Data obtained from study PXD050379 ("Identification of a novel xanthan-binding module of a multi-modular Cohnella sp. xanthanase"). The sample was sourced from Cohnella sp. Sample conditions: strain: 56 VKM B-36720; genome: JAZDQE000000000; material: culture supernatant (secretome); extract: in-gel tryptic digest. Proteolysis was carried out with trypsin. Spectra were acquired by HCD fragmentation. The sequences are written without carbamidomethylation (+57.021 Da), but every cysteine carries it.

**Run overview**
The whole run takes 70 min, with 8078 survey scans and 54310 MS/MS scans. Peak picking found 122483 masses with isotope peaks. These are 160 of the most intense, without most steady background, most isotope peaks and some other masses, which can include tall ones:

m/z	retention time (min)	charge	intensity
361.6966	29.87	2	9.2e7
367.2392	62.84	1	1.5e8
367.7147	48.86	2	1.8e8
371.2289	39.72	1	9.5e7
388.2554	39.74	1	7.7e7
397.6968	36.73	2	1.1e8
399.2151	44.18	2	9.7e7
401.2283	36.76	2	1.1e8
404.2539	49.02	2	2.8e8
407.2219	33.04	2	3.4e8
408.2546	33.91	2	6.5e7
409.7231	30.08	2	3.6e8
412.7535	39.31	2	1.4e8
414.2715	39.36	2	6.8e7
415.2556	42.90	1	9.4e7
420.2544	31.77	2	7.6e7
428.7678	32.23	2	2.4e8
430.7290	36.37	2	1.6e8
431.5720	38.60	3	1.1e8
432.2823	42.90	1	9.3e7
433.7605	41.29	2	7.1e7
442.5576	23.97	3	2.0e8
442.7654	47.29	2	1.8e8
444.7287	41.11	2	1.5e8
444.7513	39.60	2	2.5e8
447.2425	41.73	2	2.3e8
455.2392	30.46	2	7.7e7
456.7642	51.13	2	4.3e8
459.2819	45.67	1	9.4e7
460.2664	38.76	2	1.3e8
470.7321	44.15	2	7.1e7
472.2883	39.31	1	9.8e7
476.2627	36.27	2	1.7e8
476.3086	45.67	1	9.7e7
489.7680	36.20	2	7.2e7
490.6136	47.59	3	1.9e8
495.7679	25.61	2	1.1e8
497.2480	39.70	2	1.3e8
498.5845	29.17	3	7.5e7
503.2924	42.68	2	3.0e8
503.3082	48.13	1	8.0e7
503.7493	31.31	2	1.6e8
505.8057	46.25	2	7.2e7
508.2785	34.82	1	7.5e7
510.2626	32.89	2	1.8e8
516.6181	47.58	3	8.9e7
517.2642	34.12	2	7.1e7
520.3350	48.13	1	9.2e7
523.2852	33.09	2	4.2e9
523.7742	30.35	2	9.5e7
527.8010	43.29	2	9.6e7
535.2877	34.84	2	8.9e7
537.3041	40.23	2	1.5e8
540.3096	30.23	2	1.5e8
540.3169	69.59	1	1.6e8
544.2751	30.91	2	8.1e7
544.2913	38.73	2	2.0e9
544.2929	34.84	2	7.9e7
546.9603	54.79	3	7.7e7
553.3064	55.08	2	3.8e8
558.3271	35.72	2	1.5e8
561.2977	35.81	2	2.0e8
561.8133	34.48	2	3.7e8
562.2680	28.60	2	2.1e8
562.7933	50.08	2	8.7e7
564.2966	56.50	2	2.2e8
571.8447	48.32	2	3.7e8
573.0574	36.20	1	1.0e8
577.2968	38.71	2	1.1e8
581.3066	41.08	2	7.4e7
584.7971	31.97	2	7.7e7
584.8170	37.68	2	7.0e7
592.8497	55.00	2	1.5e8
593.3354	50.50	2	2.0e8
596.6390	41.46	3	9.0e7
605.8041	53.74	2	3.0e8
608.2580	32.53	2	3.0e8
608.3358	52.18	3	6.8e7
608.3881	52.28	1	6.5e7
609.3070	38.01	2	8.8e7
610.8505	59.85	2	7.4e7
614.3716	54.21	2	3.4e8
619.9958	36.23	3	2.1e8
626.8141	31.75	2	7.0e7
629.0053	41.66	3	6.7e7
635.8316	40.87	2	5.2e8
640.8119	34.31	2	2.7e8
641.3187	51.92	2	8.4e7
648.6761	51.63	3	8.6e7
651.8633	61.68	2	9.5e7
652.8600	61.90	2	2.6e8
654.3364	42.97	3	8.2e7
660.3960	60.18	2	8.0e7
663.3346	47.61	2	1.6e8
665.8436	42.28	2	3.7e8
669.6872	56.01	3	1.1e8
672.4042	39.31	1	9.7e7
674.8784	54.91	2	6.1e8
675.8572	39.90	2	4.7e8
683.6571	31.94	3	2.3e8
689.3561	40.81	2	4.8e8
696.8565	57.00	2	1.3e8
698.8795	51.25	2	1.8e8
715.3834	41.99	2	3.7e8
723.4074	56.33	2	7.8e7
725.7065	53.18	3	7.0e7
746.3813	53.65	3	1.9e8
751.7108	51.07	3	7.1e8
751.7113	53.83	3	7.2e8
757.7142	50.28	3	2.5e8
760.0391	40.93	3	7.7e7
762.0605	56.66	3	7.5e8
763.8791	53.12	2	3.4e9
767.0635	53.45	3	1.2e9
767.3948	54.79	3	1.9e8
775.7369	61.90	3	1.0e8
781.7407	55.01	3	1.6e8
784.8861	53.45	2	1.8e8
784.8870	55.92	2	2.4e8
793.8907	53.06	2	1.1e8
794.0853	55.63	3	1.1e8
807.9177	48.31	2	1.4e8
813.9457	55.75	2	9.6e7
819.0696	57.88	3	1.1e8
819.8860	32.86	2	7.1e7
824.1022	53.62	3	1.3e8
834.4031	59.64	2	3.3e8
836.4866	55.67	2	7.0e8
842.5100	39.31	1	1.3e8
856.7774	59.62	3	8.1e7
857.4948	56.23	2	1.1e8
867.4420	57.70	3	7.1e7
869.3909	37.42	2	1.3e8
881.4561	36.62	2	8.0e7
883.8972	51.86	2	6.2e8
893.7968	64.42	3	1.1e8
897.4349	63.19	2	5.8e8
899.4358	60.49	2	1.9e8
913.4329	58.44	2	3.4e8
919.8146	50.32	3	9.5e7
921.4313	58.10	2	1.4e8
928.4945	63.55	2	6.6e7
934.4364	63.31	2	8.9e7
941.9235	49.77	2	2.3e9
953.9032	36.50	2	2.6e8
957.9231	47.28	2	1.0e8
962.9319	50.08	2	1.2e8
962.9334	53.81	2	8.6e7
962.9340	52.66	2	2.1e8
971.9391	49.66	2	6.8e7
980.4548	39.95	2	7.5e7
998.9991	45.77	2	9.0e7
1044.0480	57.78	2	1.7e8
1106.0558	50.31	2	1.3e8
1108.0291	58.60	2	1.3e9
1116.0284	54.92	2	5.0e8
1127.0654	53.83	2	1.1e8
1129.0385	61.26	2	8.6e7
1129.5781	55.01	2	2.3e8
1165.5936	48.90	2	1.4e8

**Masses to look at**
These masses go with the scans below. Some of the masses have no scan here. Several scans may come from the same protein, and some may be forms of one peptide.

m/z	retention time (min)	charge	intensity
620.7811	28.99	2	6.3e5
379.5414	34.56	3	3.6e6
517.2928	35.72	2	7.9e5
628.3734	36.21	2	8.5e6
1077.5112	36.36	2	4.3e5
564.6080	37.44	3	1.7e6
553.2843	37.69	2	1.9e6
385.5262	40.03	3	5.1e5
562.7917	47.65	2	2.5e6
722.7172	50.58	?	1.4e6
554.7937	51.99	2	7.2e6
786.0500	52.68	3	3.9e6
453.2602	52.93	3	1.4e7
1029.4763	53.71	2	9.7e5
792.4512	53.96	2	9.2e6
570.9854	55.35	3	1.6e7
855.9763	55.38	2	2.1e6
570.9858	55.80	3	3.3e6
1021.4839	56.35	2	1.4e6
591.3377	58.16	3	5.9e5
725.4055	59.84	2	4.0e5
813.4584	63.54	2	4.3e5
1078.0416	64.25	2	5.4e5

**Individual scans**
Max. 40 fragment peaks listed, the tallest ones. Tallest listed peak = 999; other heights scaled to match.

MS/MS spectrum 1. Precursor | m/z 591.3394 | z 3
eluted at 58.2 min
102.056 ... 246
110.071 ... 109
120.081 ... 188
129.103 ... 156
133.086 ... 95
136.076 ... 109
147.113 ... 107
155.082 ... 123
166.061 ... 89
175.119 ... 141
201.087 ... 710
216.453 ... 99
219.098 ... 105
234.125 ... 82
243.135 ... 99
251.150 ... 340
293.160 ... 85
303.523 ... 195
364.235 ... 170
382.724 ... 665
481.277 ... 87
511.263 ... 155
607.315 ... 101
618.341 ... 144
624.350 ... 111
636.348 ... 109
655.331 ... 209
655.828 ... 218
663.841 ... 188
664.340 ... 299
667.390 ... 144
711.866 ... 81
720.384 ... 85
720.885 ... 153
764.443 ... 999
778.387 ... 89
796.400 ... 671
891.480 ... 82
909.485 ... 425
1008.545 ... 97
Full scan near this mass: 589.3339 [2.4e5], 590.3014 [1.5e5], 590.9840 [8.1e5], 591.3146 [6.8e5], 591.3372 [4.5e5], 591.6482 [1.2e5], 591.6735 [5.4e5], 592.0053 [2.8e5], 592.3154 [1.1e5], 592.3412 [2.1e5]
Fragment ions:
mz,ion
110.071,imm(H)
120.081,imm(F)
129.103,y1-18
147.113,y1
155.082,internal-PG
293.160,b2
382.724,y8^2
481.277,internal-PGAALA
511.263,b4
624.350,b5
667.390,y7
764.443,y8
778.387,b7-18
796.400,b7
891.480,b8-18
909.485,b8
1008.545,b9
Candidates:
#1 [Acetyl]-HIFAIGDIVPGAALAHK (long shot, 35%)
#2 anything else (likely, 65%)

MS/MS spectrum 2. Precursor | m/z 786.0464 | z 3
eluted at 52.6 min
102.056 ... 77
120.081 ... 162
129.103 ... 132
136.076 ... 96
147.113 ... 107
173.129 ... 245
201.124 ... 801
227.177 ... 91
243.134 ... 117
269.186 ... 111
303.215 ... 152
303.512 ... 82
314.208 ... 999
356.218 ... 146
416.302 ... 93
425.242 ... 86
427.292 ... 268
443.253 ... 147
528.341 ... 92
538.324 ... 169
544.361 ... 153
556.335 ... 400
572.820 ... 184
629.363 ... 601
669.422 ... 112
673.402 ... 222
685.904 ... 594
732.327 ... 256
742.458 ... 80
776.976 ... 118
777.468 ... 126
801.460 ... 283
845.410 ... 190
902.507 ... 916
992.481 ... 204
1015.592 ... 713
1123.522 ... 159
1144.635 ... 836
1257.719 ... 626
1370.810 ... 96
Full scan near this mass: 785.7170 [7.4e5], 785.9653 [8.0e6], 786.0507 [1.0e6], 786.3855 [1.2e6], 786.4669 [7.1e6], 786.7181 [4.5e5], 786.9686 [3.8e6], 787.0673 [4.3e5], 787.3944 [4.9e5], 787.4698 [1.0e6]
Fragment ions:
mz,ion
102.056,imm(E)
120.081,imm(F)
732.327,y6
845.410,y7
992.481,y8
1123.522,y9
Candidates:
#1 ANKVQMFQGEVMFINENEAR as its M+1 isotope (long shot, 35%)
#2 AN[Deamidated]KVQMFQGEVMFINENEAR (long shot, 10%)
#3 ANKVQMFQ[Deamidated]GEVMFINENEAR (long shot, 5%)
#4 ANKVQ[Deamidated]MFQGEVMFINENEAR (long shot, 5%)
#5 anything else (toss-up, 45%)

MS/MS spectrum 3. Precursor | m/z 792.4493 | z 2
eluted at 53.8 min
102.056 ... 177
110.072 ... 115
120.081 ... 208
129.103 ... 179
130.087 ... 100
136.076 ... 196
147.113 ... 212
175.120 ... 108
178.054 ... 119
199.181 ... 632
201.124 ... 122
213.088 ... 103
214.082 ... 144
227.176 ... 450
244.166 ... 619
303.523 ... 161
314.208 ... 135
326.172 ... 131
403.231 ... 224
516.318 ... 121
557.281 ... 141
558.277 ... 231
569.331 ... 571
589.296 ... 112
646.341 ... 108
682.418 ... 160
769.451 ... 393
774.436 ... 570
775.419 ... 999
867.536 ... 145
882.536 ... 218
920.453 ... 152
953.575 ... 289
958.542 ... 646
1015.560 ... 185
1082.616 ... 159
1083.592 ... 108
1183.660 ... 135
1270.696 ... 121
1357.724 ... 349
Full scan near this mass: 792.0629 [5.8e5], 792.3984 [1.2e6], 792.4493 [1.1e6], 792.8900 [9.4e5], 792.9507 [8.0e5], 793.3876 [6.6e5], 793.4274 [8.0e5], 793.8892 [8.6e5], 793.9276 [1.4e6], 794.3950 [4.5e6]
Fragment ions:
mz,ion
102.056,imm(E)
129.103,y1-18
130.087,y1-17
147.113,y1
199.181,a2
201.124,internal-LS
227.176,b2
244.166,y2
314.208,b3
326.172,internal-PEV
569.331,y5
682.418,y6
769.451,y7
882.536,y8
953.575,y9
1015.560,b10
1082.616,y10
1183.660,y11
1270.696,y12
1357.724,y13
Candidates:
#1 ILSSTEALSLPEVPK (near certain, 99%)

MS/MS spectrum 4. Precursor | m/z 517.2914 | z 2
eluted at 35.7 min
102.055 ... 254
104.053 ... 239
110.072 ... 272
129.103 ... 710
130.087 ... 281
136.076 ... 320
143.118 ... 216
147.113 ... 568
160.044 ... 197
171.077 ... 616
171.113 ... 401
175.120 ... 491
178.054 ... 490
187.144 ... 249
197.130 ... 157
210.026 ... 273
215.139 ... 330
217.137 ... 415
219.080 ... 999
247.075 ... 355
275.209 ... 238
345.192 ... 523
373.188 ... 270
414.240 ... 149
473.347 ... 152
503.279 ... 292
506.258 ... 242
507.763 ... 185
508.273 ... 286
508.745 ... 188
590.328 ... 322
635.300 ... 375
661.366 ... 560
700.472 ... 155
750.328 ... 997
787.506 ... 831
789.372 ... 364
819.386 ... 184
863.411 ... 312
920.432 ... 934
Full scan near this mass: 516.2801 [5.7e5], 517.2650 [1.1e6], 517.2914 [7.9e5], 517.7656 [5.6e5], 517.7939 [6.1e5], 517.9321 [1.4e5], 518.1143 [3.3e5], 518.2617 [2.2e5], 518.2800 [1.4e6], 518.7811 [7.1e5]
Fragment ions:
mz,ion
104.053,imm(M)
129.103,y1-18
130.087,y1-17
147.113,y1
219.080,a2
247.075,b2
275.209,y2
473.347,y4
700.472,y6
787.506,y7
Candidates:
#1 DMSNLVVKK (near certain, 99%)
Probable co-eluting peptide: LGLDEETTR, charge 2, m/z 517.26; its peaks: b2 171.113, y1 175.120, y4 506.258, y5 635.300, y6 750.328, y7 863.411, y8 920.432

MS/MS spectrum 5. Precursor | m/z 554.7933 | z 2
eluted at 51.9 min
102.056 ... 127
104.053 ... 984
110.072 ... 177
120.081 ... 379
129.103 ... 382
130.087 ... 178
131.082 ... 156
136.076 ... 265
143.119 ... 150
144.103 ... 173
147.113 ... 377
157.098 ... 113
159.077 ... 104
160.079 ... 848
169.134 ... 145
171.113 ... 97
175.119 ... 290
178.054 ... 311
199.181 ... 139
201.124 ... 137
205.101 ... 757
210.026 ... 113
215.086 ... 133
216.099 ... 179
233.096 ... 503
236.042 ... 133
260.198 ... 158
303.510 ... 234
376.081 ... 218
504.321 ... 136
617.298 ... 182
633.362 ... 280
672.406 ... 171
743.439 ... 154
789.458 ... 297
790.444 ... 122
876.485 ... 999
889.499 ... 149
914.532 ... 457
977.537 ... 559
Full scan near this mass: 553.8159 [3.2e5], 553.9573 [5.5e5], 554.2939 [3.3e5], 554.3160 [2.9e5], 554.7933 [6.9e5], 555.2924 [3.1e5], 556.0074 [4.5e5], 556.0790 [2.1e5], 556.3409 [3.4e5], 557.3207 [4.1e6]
Fragment ions:
mz,ion
102.056,imm(E)
104.053,imm(M)
129.103,y1-18
130.087,y1-17
147.113,y1
157.098,internal-GV
205.101,a2
215.086,b2-18
233.096,b2
260.198,y2
504.321,y4
633.362,y5
789.458,y7
876.485,y8
977.537,y9
Candidates:
#1 MTSGVEMLLK (near certain, 99%)

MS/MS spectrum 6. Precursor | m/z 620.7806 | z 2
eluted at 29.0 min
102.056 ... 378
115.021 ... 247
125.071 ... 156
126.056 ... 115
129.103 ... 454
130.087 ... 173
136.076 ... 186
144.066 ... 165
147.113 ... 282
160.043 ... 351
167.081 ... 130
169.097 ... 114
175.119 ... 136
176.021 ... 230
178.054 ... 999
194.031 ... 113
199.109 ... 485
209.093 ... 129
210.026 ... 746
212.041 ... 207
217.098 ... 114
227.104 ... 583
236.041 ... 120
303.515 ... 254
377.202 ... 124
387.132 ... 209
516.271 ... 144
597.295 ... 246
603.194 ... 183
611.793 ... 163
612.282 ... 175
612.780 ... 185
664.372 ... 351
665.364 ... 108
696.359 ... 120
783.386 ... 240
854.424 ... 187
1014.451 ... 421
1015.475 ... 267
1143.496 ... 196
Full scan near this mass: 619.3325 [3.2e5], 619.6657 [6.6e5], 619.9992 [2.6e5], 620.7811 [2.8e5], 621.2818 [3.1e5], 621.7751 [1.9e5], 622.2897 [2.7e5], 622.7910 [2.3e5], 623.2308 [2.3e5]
Fragment ions:
mz,ion
102.056,imm(E)
129.103,y1-18
130.087,y1-17
136.076,imm(Y)
147.113,y1
199.109,a2
209.093,b2-18
227.104,b2
377.202,y3
387.132,b3
597.295,y5
696.359,y6
783.386,y7
854.424,y8
1014.451,y9
1143.496,y10
Candidates:
#1 PECASVGYTEK (near certain, 99%)

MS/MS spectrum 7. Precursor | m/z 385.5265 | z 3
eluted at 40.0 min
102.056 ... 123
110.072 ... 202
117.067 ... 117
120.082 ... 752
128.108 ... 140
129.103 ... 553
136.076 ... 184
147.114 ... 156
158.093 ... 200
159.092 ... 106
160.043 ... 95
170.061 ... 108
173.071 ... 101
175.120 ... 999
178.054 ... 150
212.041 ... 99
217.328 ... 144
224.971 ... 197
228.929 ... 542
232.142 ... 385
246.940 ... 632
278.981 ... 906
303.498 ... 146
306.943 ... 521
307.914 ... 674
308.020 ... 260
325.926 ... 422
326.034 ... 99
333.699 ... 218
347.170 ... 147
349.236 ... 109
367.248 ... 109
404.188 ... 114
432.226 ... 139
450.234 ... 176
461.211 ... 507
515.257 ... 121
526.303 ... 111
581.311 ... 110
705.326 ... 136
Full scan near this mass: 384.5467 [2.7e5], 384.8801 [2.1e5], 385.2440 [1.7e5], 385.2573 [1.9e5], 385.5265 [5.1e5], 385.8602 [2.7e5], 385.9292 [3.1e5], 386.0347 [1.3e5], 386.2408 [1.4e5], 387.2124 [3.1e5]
Fragment ions:
mz,ion
120.082,imm(F)
158.093,y1-17
175.120,y1
232.142,y2
347.170,y3
404.188,y4
432.226,b4-18
450.234,b4
461.211,y5
705.326,y7
Candidates:
#1 SSKFPFGGN[Deamidated]GR (near certain, 99%)

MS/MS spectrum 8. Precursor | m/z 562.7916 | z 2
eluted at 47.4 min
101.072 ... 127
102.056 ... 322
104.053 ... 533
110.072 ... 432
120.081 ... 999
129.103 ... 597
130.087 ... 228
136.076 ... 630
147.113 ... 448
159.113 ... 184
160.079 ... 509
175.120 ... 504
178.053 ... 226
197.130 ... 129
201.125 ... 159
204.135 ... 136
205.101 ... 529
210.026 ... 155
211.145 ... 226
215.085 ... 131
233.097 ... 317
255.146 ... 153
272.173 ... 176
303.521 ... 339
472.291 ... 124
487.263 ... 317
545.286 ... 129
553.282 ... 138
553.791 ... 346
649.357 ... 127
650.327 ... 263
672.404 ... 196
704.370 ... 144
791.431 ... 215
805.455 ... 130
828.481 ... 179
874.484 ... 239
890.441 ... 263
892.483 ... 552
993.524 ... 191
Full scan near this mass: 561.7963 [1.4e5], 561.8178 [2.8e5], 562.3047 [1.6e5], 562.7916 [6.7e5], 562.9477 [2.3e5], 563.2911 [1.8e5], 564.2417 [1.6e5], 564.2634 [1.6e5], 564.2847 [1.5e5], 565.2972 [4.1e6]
Against scan 5, this peptide measures about 16.00 Da heavier. The peaks in common include that scan's b2 and y1. Moved by the same mass: that scan's y5 to 649.357, y7 to 805.455, y8 to 892.483, y9 to 993.524.
Fragment ions:
mz,ion
102.056,imm(E)
104.053,imm(M)
129.103,y1-18
130.087,y1-17
147.113,y1
205.101,a2
215.085,b2-18
233.097,b2
553.791,precursor-18^2
649.357,y5
805.455,y7
828.481,y8-64
874.484,y8-18
892.483,y8
993.524,y9
Candidates:
#1 MTSGVEM[Oxidation]LLK (near certain, 99%)

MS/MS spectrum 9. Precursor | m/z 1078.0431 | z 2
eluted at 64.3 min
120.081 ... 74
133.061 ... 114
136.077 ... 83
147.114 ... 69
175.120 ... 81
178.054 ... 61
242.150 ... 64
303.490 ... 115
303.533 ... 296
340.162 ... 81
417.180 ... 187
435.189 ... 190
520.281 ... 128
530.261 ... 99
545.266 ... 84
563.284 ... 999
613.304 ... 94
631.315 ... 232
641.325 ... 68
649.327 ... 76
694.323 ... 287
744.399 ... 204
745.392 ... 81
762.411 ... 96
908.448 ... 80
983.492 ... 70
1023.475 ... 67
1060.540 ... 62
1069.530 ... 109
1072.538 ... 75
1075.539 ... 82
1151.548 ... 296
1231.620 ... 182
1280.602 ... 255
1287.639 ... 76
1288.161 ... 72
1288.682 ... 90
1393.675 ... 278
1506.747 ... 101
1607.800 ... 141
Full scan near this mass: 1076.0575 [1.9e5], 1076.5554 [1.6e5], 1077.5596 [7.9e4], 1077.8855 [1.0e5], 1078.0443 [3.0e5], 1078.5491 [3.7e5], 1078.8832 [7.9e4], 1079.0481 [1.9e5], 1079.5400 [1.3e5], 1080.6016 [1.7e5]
Fragment ions:
mz,ion
120.081,imm(F)
147.114,y1
417.180,b4-18
435.189,b4
530.261,b5-18
545.266,y5-18
563.284,y5
631.315,b6-18
649.327,b6
694.323,y6
744.399,b7-18
762.411,b7
908.448,y8
1023.475,y9
1069.530,precursor-17^2
1151.548,y11
1280.602,y12
1393.675,y13
1506.747,y14
1607.800,y15
Candidates:
#1 FGTEITILEGADTIMPGFDK (near certain, 99%)

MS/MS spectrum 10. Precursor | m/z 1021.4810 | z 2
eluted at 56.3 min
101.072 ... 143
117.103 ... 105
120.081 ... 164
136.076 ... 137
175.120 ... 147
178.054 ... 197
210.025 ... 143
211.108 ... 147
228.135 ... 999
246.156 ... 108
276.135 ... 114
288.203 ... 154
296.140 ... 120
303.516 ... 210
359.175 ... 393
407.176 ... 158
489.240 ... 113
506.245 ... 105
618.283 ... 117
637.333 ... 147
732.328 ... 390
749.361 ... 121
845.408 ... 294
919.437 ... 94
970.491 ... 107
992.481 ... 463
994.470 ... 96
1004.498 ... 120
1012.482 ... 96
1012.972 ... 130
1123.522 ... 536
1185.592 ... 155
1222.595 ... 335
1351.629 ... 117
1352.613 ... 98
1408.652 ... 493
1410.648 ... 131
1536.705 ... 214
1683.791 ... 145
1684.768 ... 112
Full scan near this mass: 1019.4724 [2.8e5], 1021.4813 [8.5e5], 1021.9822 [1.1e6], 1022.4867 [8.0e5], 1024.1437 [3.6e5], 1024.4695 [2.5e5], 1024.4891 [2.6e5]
Fragment ions:
mz,ion
101.072,imm(Q)
120.081,imm(F)
175.120,y1
211.108,b2-17
228.135,b2
246.156,y2
276.135,internal-FQ
359.175,b3
407.176,internal-QMF
489.240,y4
506.245,b4
618.283,y5
732.328,y6
845.408,y7
919.437,b8
992.481,y8
1012.482,precursor-18^2
1012.972,precursor-17^2
1123.522,y9
1222.595,y10
1351.629,y11
1408.652,y12
1536.705,y13
1683.791,y14
Candidates:
#1 VQMFQGEVMFINENEAR (near certain, 99%)

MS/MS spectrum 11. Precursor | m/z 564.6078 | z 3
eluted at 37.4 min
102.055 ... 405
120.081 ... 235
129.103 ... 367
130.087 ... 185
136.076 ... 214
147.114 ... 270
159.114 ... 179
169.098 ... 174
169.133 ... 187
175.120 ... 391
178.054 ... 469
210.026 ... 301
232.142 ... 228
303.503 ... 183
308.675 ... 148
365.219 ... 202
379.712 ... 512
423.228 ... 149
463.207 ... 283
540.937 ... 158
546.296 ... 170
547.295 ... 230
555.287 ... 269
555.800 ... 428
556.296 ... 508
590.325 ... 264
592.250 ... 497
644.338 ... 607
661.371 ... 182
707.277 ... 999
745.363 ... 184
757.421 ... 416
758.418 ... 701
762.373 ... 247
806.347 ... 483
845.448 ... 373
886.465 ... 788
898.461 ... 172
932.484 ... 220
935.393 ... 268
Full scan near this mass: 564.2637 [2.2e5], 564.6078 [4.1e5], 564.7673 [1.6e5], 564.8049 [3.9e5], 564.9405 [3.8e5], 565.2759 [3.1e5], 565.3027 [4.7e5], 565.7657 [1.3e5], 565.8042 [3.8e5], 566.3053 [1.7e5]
Fragment ions: none
Candidates: not identified

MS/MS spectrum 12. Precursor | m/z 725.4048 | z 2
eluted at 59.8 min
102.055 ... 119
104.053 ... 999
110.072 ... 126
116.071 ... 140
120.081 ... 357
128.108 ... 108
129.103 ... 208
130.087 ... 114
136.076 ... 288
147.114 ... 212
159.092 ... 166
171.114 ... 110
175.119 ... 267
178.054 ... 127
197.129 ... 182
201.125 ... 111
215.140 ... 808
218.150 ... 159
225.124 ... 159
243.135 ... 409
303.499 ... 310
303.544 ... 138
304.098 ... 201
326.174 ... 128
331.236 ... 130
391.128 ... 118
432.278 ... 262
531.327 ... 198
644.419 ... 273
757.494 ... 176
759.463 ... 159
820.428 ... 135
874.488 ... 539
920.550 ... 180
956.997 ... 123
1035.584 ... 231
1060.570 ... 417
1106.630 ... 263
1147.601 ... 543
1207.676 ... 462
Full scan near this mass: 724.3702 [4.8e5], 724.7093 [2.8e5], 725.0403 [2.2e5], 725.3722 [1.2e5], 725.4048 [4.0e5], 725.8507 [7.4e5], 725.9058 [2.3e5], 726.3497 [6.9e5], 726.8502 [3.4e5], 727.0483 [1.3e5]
Fragment ions:
mz,ion
116.071,a1
136.076,imm(Y)
175.119,y1
215.140,a2
225.124,b2-18
243.135,b2
326.174,b3-18
531.327,y5
644.419,y6
757.494,y7
920.550,y8
1035.584,y9
1106.630,y10
1207.676,y11
Candidates:
#1 [Acetyl]-TVTADYLLVTVGR (toss-up, 55%)
#2 anything else (toss-up, 45%)

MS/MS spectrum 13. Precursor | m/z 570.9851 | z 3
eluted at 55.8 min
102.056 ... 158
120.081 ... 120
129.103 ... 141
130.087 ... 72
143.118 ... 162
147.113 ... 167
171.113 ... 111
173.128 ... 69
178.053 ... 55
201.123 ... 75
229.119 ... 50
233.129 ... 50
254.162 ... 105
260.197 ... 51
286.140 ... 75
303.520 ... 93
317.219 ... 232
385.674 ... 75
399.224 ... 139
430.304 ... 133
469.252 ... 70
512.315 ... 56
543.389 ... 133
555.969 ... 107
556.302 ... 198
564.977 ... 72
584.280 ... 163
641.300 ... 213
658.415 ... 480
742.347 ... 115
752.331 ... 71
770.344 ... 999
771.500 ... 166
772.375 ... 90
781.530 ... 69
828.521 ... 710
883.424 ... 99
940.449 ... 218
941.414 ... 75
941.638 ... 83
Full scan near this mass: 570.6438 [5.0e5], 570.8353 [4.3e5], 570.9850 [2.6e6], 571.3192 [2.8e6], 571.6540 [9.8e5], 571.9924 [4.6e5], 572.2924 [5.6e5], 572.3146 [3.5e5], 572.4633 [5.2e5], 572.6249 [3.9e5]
Fragment ions:
mz,ion
102.056,imm(E)
129.103,y1-18
130.087,y1-17
143.118,internal-LG-28
147.113,y1
171.113,internal-LG
201.123,internal-LD-28
229.119,internal-LD
254.162,b2
260.197,y2
286.140,internal-GLD
317.219,y3
385.674,b7^2
399.224,internal-LGLD
430.304,y4
469.252,b4
543.389,y5
564.977,precursor-18^3
584.280,b5
641.300,b6
658.415,y6
742.347,a7
752.331,b7-18
770.344,b7
771.500,y7
828.521,y8
883.424,b8
940.449,b9
Candidates:
#1 RPNTDGELGLDLIGIK (near certain, 99%)

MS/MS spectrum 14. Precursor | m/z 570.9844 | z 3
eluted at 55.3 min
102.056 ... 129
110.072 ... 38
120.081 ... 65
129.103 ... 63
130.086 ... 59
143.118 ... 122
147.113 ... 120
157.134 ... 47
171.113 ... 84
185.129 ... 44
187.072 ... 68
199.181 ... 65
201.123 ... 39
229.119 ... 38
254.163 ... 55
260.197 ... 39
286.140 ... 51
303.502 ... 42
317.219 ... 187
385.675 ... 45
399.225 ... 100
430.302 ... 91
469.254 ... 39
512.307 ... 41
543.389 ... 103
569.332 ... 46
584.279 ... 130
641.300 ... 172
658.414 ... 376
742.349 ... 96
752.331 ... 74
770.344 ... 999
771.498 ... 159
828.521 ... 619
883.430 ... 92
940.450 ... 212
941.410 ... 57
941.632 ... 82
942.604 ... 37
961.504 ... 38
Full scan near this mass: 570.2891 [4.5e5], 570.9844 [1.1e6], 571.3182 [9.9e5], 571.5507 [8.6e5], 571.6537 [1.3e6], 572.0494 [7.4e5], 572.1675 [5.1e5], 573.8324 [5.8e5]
The same precursor as scan 13 and at about the same time. Recurring here: that scan's y1, y2, y3, y4, y5, y6, y7 and y8.
Fragment ions:
mz,ion
102.056,imm(E)
129.103,y1-18
130.086,y1-17
143.118,internal-LG-28
147.113,y1
171.113,internal-LG
187.072,internal-GE
201.123,internal-LD-28
229.119,internal-LD
254.163,b2
260.197,y2
286.140,internal-GLD
317.219,y3
385.675,b7^2
399.225,internal-LGLD
430.302,y4
469.254,b4
543.389,y5
584.279,b5
641.300,b6
658.414,y6
742.349,a7
752.331,b7-18
770.344,b7
771.498,y7
828.521,y8
883.430,b8
940.450,b9
Candidates:
#1 RPNTDGELGLDLIGIK (near certain, 99%)

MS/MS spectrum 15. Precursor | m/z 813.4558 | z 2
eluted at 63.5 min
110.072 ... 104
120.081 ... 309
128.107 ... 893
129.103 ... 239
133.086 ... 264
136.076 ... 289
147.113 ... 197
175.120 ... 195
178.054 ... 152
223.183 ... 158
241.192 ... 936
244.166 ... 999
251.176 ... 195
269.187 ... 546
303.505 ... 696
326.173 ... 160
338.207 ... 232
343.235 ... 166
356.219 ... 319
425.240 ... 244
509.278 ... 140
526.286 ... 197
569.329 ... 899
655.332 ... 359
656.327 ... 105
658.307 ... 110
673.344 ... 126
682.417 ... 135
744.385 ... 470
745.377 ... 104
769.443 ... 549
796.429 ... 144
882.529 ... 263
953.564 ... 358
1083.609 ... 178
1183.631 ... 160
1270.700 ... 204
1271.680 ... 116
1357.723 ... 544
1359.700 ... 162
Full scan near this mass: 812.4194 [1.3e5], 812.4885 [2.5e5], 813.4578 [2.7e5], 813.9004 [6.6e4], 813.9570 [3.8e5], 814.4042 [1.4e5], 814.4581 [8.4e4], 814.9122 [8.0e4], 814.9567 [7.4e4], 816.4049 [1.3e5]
Against scan 3, the neutral mass is about 42.01 Da heavier. Recurring here: scan 3's y2, y5, y6, y7, y8, y9, y12 and y13. Shifted by that mass: scan 3's b2 to 269.187, b3 to 356.219.
Fragment ions:
mz,ion
128.107,a1
129.103,y1-18
147.113,y1
241.192,a2
244.166,y2
251.176,b2-18
269.187,b2
326.173,internal-PEV
338.207,b3-18
343.235,y3
356.219,b3
425.240,b4-18
526.286,b5-18
569.329,y5
655.332,b6-18
673.344,b6
682.417,y6
744.385,b7
769.443,y7
882.529,y8
953.564,y9
1270.700,y12
1357.723,y13
Candidates:
#1 [Acetyl]-ILSSTEALSLPEVPK (very likely, 85%)
#2 anything else (long shot, 15%)

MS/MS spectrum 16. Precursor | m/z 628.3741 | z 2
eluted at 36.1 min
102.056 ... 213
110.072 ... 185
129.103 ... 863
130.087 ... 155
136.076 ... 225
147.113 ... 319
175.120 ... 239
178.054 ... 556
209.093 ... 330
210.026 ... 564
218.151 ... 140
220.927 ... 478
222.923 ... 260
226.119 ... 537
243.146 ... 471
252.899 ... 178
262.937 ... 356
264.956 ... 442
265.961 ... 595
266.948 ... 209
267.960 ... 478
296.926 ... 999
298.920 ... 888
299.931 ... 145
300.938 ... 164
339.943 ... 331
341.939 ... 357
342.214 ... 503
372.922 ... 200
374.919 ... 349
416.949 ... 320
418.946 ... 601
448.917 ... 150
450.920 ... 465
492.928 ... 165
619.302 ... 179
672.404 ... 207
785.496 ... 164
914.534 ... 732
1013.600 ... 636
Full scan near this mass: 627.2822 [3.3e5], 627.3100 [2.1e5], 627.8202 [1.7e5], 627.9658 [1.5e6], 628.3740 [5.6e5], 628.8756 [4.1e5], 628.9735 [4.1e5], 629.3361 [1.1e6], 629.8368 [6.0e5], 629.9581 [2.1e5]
Fragment ions: none
Candidates: no peptide assigned

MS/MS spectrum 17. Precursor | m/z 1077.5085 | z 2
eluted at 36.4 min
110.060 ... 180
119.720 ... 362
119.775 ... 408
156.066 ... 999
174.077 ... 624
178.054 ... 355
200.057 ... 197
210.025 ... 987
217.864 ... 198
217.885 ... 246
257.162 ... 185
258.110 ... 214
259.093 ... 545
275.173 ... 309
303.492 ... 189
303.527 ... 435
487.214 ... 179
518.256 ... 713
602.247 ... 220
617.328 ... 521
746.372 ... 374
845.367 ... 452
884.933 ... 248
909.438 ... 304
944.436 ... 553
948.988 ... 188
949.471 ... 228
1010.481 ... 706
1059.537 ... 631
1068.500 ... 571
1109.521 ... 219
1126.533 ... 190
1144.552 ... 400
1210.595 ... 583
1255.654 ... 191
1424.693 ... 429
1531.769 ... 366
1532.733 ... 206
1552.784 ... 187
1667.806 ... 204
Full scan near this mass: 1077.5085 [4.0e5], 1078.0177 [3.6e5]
Fragment ions:
mz,ion
257.162,y2-18
258.110,b3
275.173,y2
487.214,b5
518.256,y5
602.247,b6
617.328,y6
746.372,y7
845.367,b8
884.933,y16^2
909.438,y8
944.436,b9
1010.481,y9
1068.500,precursor-18^2
1126.533,b11-18
1144.552,b11
1210.595,y11
1424.693,y13
1552.784,y14
1667.806,y15
Candidates:
#1 GAEQTDKDVTVTYEVGGEQK (very likely, 90%)

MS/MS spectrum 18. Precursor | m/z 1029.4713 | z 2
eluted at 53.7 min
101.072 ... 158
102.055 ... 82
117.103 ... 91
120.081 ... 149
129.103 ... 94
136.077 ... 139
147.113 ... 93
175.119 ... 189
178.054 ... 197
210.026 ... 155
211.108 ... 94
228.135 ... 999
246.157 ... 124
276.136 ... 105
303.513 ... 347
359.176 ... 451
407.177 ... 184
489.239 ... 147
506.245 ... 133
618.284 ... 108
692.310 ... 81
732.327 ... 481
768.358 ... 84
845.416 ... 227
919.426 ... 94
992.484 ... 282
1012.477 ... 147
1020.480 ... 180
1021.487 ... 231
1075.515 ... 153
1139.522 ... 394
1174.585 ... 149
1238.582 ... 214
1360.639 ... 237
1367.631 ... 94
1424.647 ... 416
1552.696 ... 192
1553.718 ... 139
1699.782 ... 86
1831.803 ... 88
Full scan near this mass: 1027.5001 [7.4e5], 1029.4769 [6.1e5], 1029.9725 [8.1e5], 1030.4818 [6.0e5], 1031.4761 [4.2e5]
Relative to scan 10, this peptide measures about 15.98 Da heavier. Shared peaks include scan 10's b8, y1, y2, y4, y5, y6, y7 and y8. Moved by the same mass: that scan's y9 to 1139.522, y10 to 1238.582, y11 to 1367.631, y12 to 1424.647, y13 to 1552.696.
Fragment ions:
mz,ion
101.072,imm(Q)
102.055,imm(E)
120.081,imm(F)
175.119,y1
211.108,b2-17
228.135,b2
246.157,y2
276.136,internal-FQ
359.176,b3
407.177,internal-QMF
489.239,y4
506.245,b4
618.284,y5
732.327,y6
768.358,y13-17^2
845.416,y7
919.426,b8
992.484,y8
1020.480,precursor-18^2
1075.515,y9-64
1139.522,y9
1174.585,y10-64
1238.582,y10
1367.631,y11
1424.647,y12
1552.696,y13
1699.782,y14
Candidates:
#1 VQMFQGEVM[Oxidation]FINENEAR (very likely, 90%)

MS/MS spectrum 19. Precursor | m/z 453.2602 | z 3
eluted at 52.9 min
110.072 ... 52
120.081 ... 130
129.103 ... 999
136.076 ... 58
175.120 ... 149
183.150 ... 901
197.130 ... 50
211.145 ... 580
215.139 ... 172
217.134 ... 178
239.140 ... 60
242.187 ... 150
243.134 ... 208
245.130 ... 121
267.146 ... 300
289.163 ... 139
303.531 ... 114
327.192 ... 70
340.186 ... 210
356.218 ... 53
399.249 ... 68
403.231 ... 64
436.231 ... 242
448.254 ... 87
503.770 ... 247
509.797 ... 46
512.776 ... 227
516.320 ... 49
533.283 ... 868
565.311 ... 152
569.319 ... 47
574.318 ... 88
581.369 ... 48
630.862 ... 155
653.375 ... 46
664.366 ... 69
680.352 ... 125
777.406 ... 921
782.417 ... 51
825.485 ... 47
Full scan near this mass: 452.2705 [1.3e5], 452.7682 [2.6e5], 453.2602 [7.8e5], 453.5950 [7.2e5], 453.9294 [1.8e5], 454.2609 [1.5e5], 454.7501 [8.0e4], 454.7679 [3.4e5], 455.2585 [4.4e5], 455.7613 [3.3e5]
Fragment ions:
mz,ion
120.081,imm(F)
175.120,y1
183.150,a2
211.145,b2
215.139,internal-IE-28
217.134,internal-PF-28
242.187,internal-LK
243.134,internal-IE
245.130,internal-PF
267.146,y5^2
289.163,y3
340.186,b3
356.218,internal-IEL
436.231,y4
509.797,y9^2
533.283,y5
565.311,y10-18^2
574.318,y10^2
581.369,b5
630.862,y11^2
680.352,y6
777.406,y7
825.485,b7
Candidates:
#1 PIELKPFPFGGR (near certain, 99%)

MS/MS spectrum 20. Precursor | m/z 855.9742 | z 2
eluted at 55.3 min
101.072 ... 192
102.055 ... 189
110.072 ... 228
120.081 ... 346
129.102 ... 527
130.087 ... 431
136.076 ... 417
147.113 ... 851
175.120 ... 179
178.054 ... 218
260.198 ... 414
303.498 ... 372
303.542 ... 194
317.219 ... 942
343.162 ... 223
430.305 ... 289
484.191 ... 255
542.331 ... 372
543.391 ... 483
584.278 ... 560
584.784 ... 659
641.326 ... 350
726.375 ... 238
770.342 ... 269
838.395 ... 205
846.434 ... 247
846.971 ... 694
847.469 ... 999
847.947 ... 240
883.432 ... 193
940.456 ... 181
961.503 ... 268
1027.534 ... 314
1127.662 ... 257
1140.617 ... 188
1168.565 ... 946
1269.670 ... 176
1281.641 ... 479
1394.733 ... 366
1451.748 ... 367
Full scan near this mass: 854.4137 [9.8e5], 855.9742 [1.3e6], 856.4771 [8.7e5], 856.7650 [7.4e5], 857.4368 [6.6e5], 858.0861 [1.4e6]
The same neutral mass as scan 13, in a different charge state and at about the same time. The peaks in common include that scan's b7, b8, b9, y1, y2, y3, y4 and y5.
Fragment ions:
mz,ion
102.055,imm(E)
129.102,y1-18
130.087,y1-17
147.113,y1
260.198,y2
317.219,y3
430.305,y4
543.391,y5
584.278,b5
584.784,b11^2
641.326,b12^2
726.375,b14^2
770.342,b7
846.971,precursor-18^2
847.469,precursor-17^2
883.432,b8
940.456,b9
1127.662,y11
1168.565,b11
1281.641,b12
1394.733,b13
1451.748,b14
Candidates:
#1 RPNTDGELGLDLIGIK (near certain, 99%)

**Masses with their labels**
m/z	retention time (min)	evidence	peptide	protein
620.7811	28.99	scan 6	PECASVGYTEK	lpdA
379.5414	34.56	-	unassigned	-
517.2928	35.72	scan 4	DMSNLVVKK	lpdA
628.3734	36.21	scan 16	unassigned	-
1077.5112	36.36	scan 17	GAEQTDKDVTVTYEVGGEQK	lpdA
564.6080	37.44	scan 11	unassigned	-
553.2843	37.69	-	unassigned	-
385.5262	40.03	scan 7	SSKFPFGGN[Deamidated]GR	lpdA
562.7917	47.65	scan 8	MTSGVEM[Oxidation]LLK	lpdA
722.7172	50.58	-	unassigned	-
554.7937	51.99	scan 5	MTSGVEMLLK	lpdA
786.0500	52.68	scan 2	ANKVQMFQGEVMFINENEAR as its M+1 isotope (only a guess)	lpdA, if the peptide is right
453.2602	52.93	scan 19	PIELKPFPFGGR	lpdA
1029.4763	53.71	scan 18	VQMFQGEVM[Oxidation]FINENEAR	lpdA
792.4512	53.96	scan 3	ILSSTEALSLPEVPK	lpdA
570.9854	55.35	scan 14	RPNTDGELGLDLIGIK	lpdA
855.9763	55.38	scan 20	RPNTDGELGLDLIGIK	lpdA
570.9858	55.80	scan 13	RPNTDGELGLDLIGIK	lpdA
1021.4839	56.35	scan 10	VQMFQGEVMFINENEAR	lpdA
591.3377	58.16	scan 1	[Acetyl]-HIFAIGDIVPGAALAHK (only a guess)	lpdA, if the peptide is right
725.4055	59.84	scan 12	[Acetyl]-TVTADYLLVTVGR (uncertain)	lpdA, if the peptide is right
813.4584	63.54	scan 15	[Acetyl]-ILSSTEALSLPEVPK	lpdA
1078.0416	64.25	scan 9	FGTEITILEGADTIMPGFDK	lpdA

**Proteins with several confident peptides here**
- Scans 3, 4, 5, 6, 7, 8, 9, 10, 13, 14, 15, 17, 18, 19 and 20: 10 peptides of Dihydrolipoyl dehydrogenase (lpdA, A0ABT6TFS5, Cohnella hashimotonis). These scans cover residues 99-108, 112-128, 151-177, 198-226, 242-261, 275-290, 357-367 and 378-388 of its 473 residues. Scans 1, 2 and 12 may belong here too.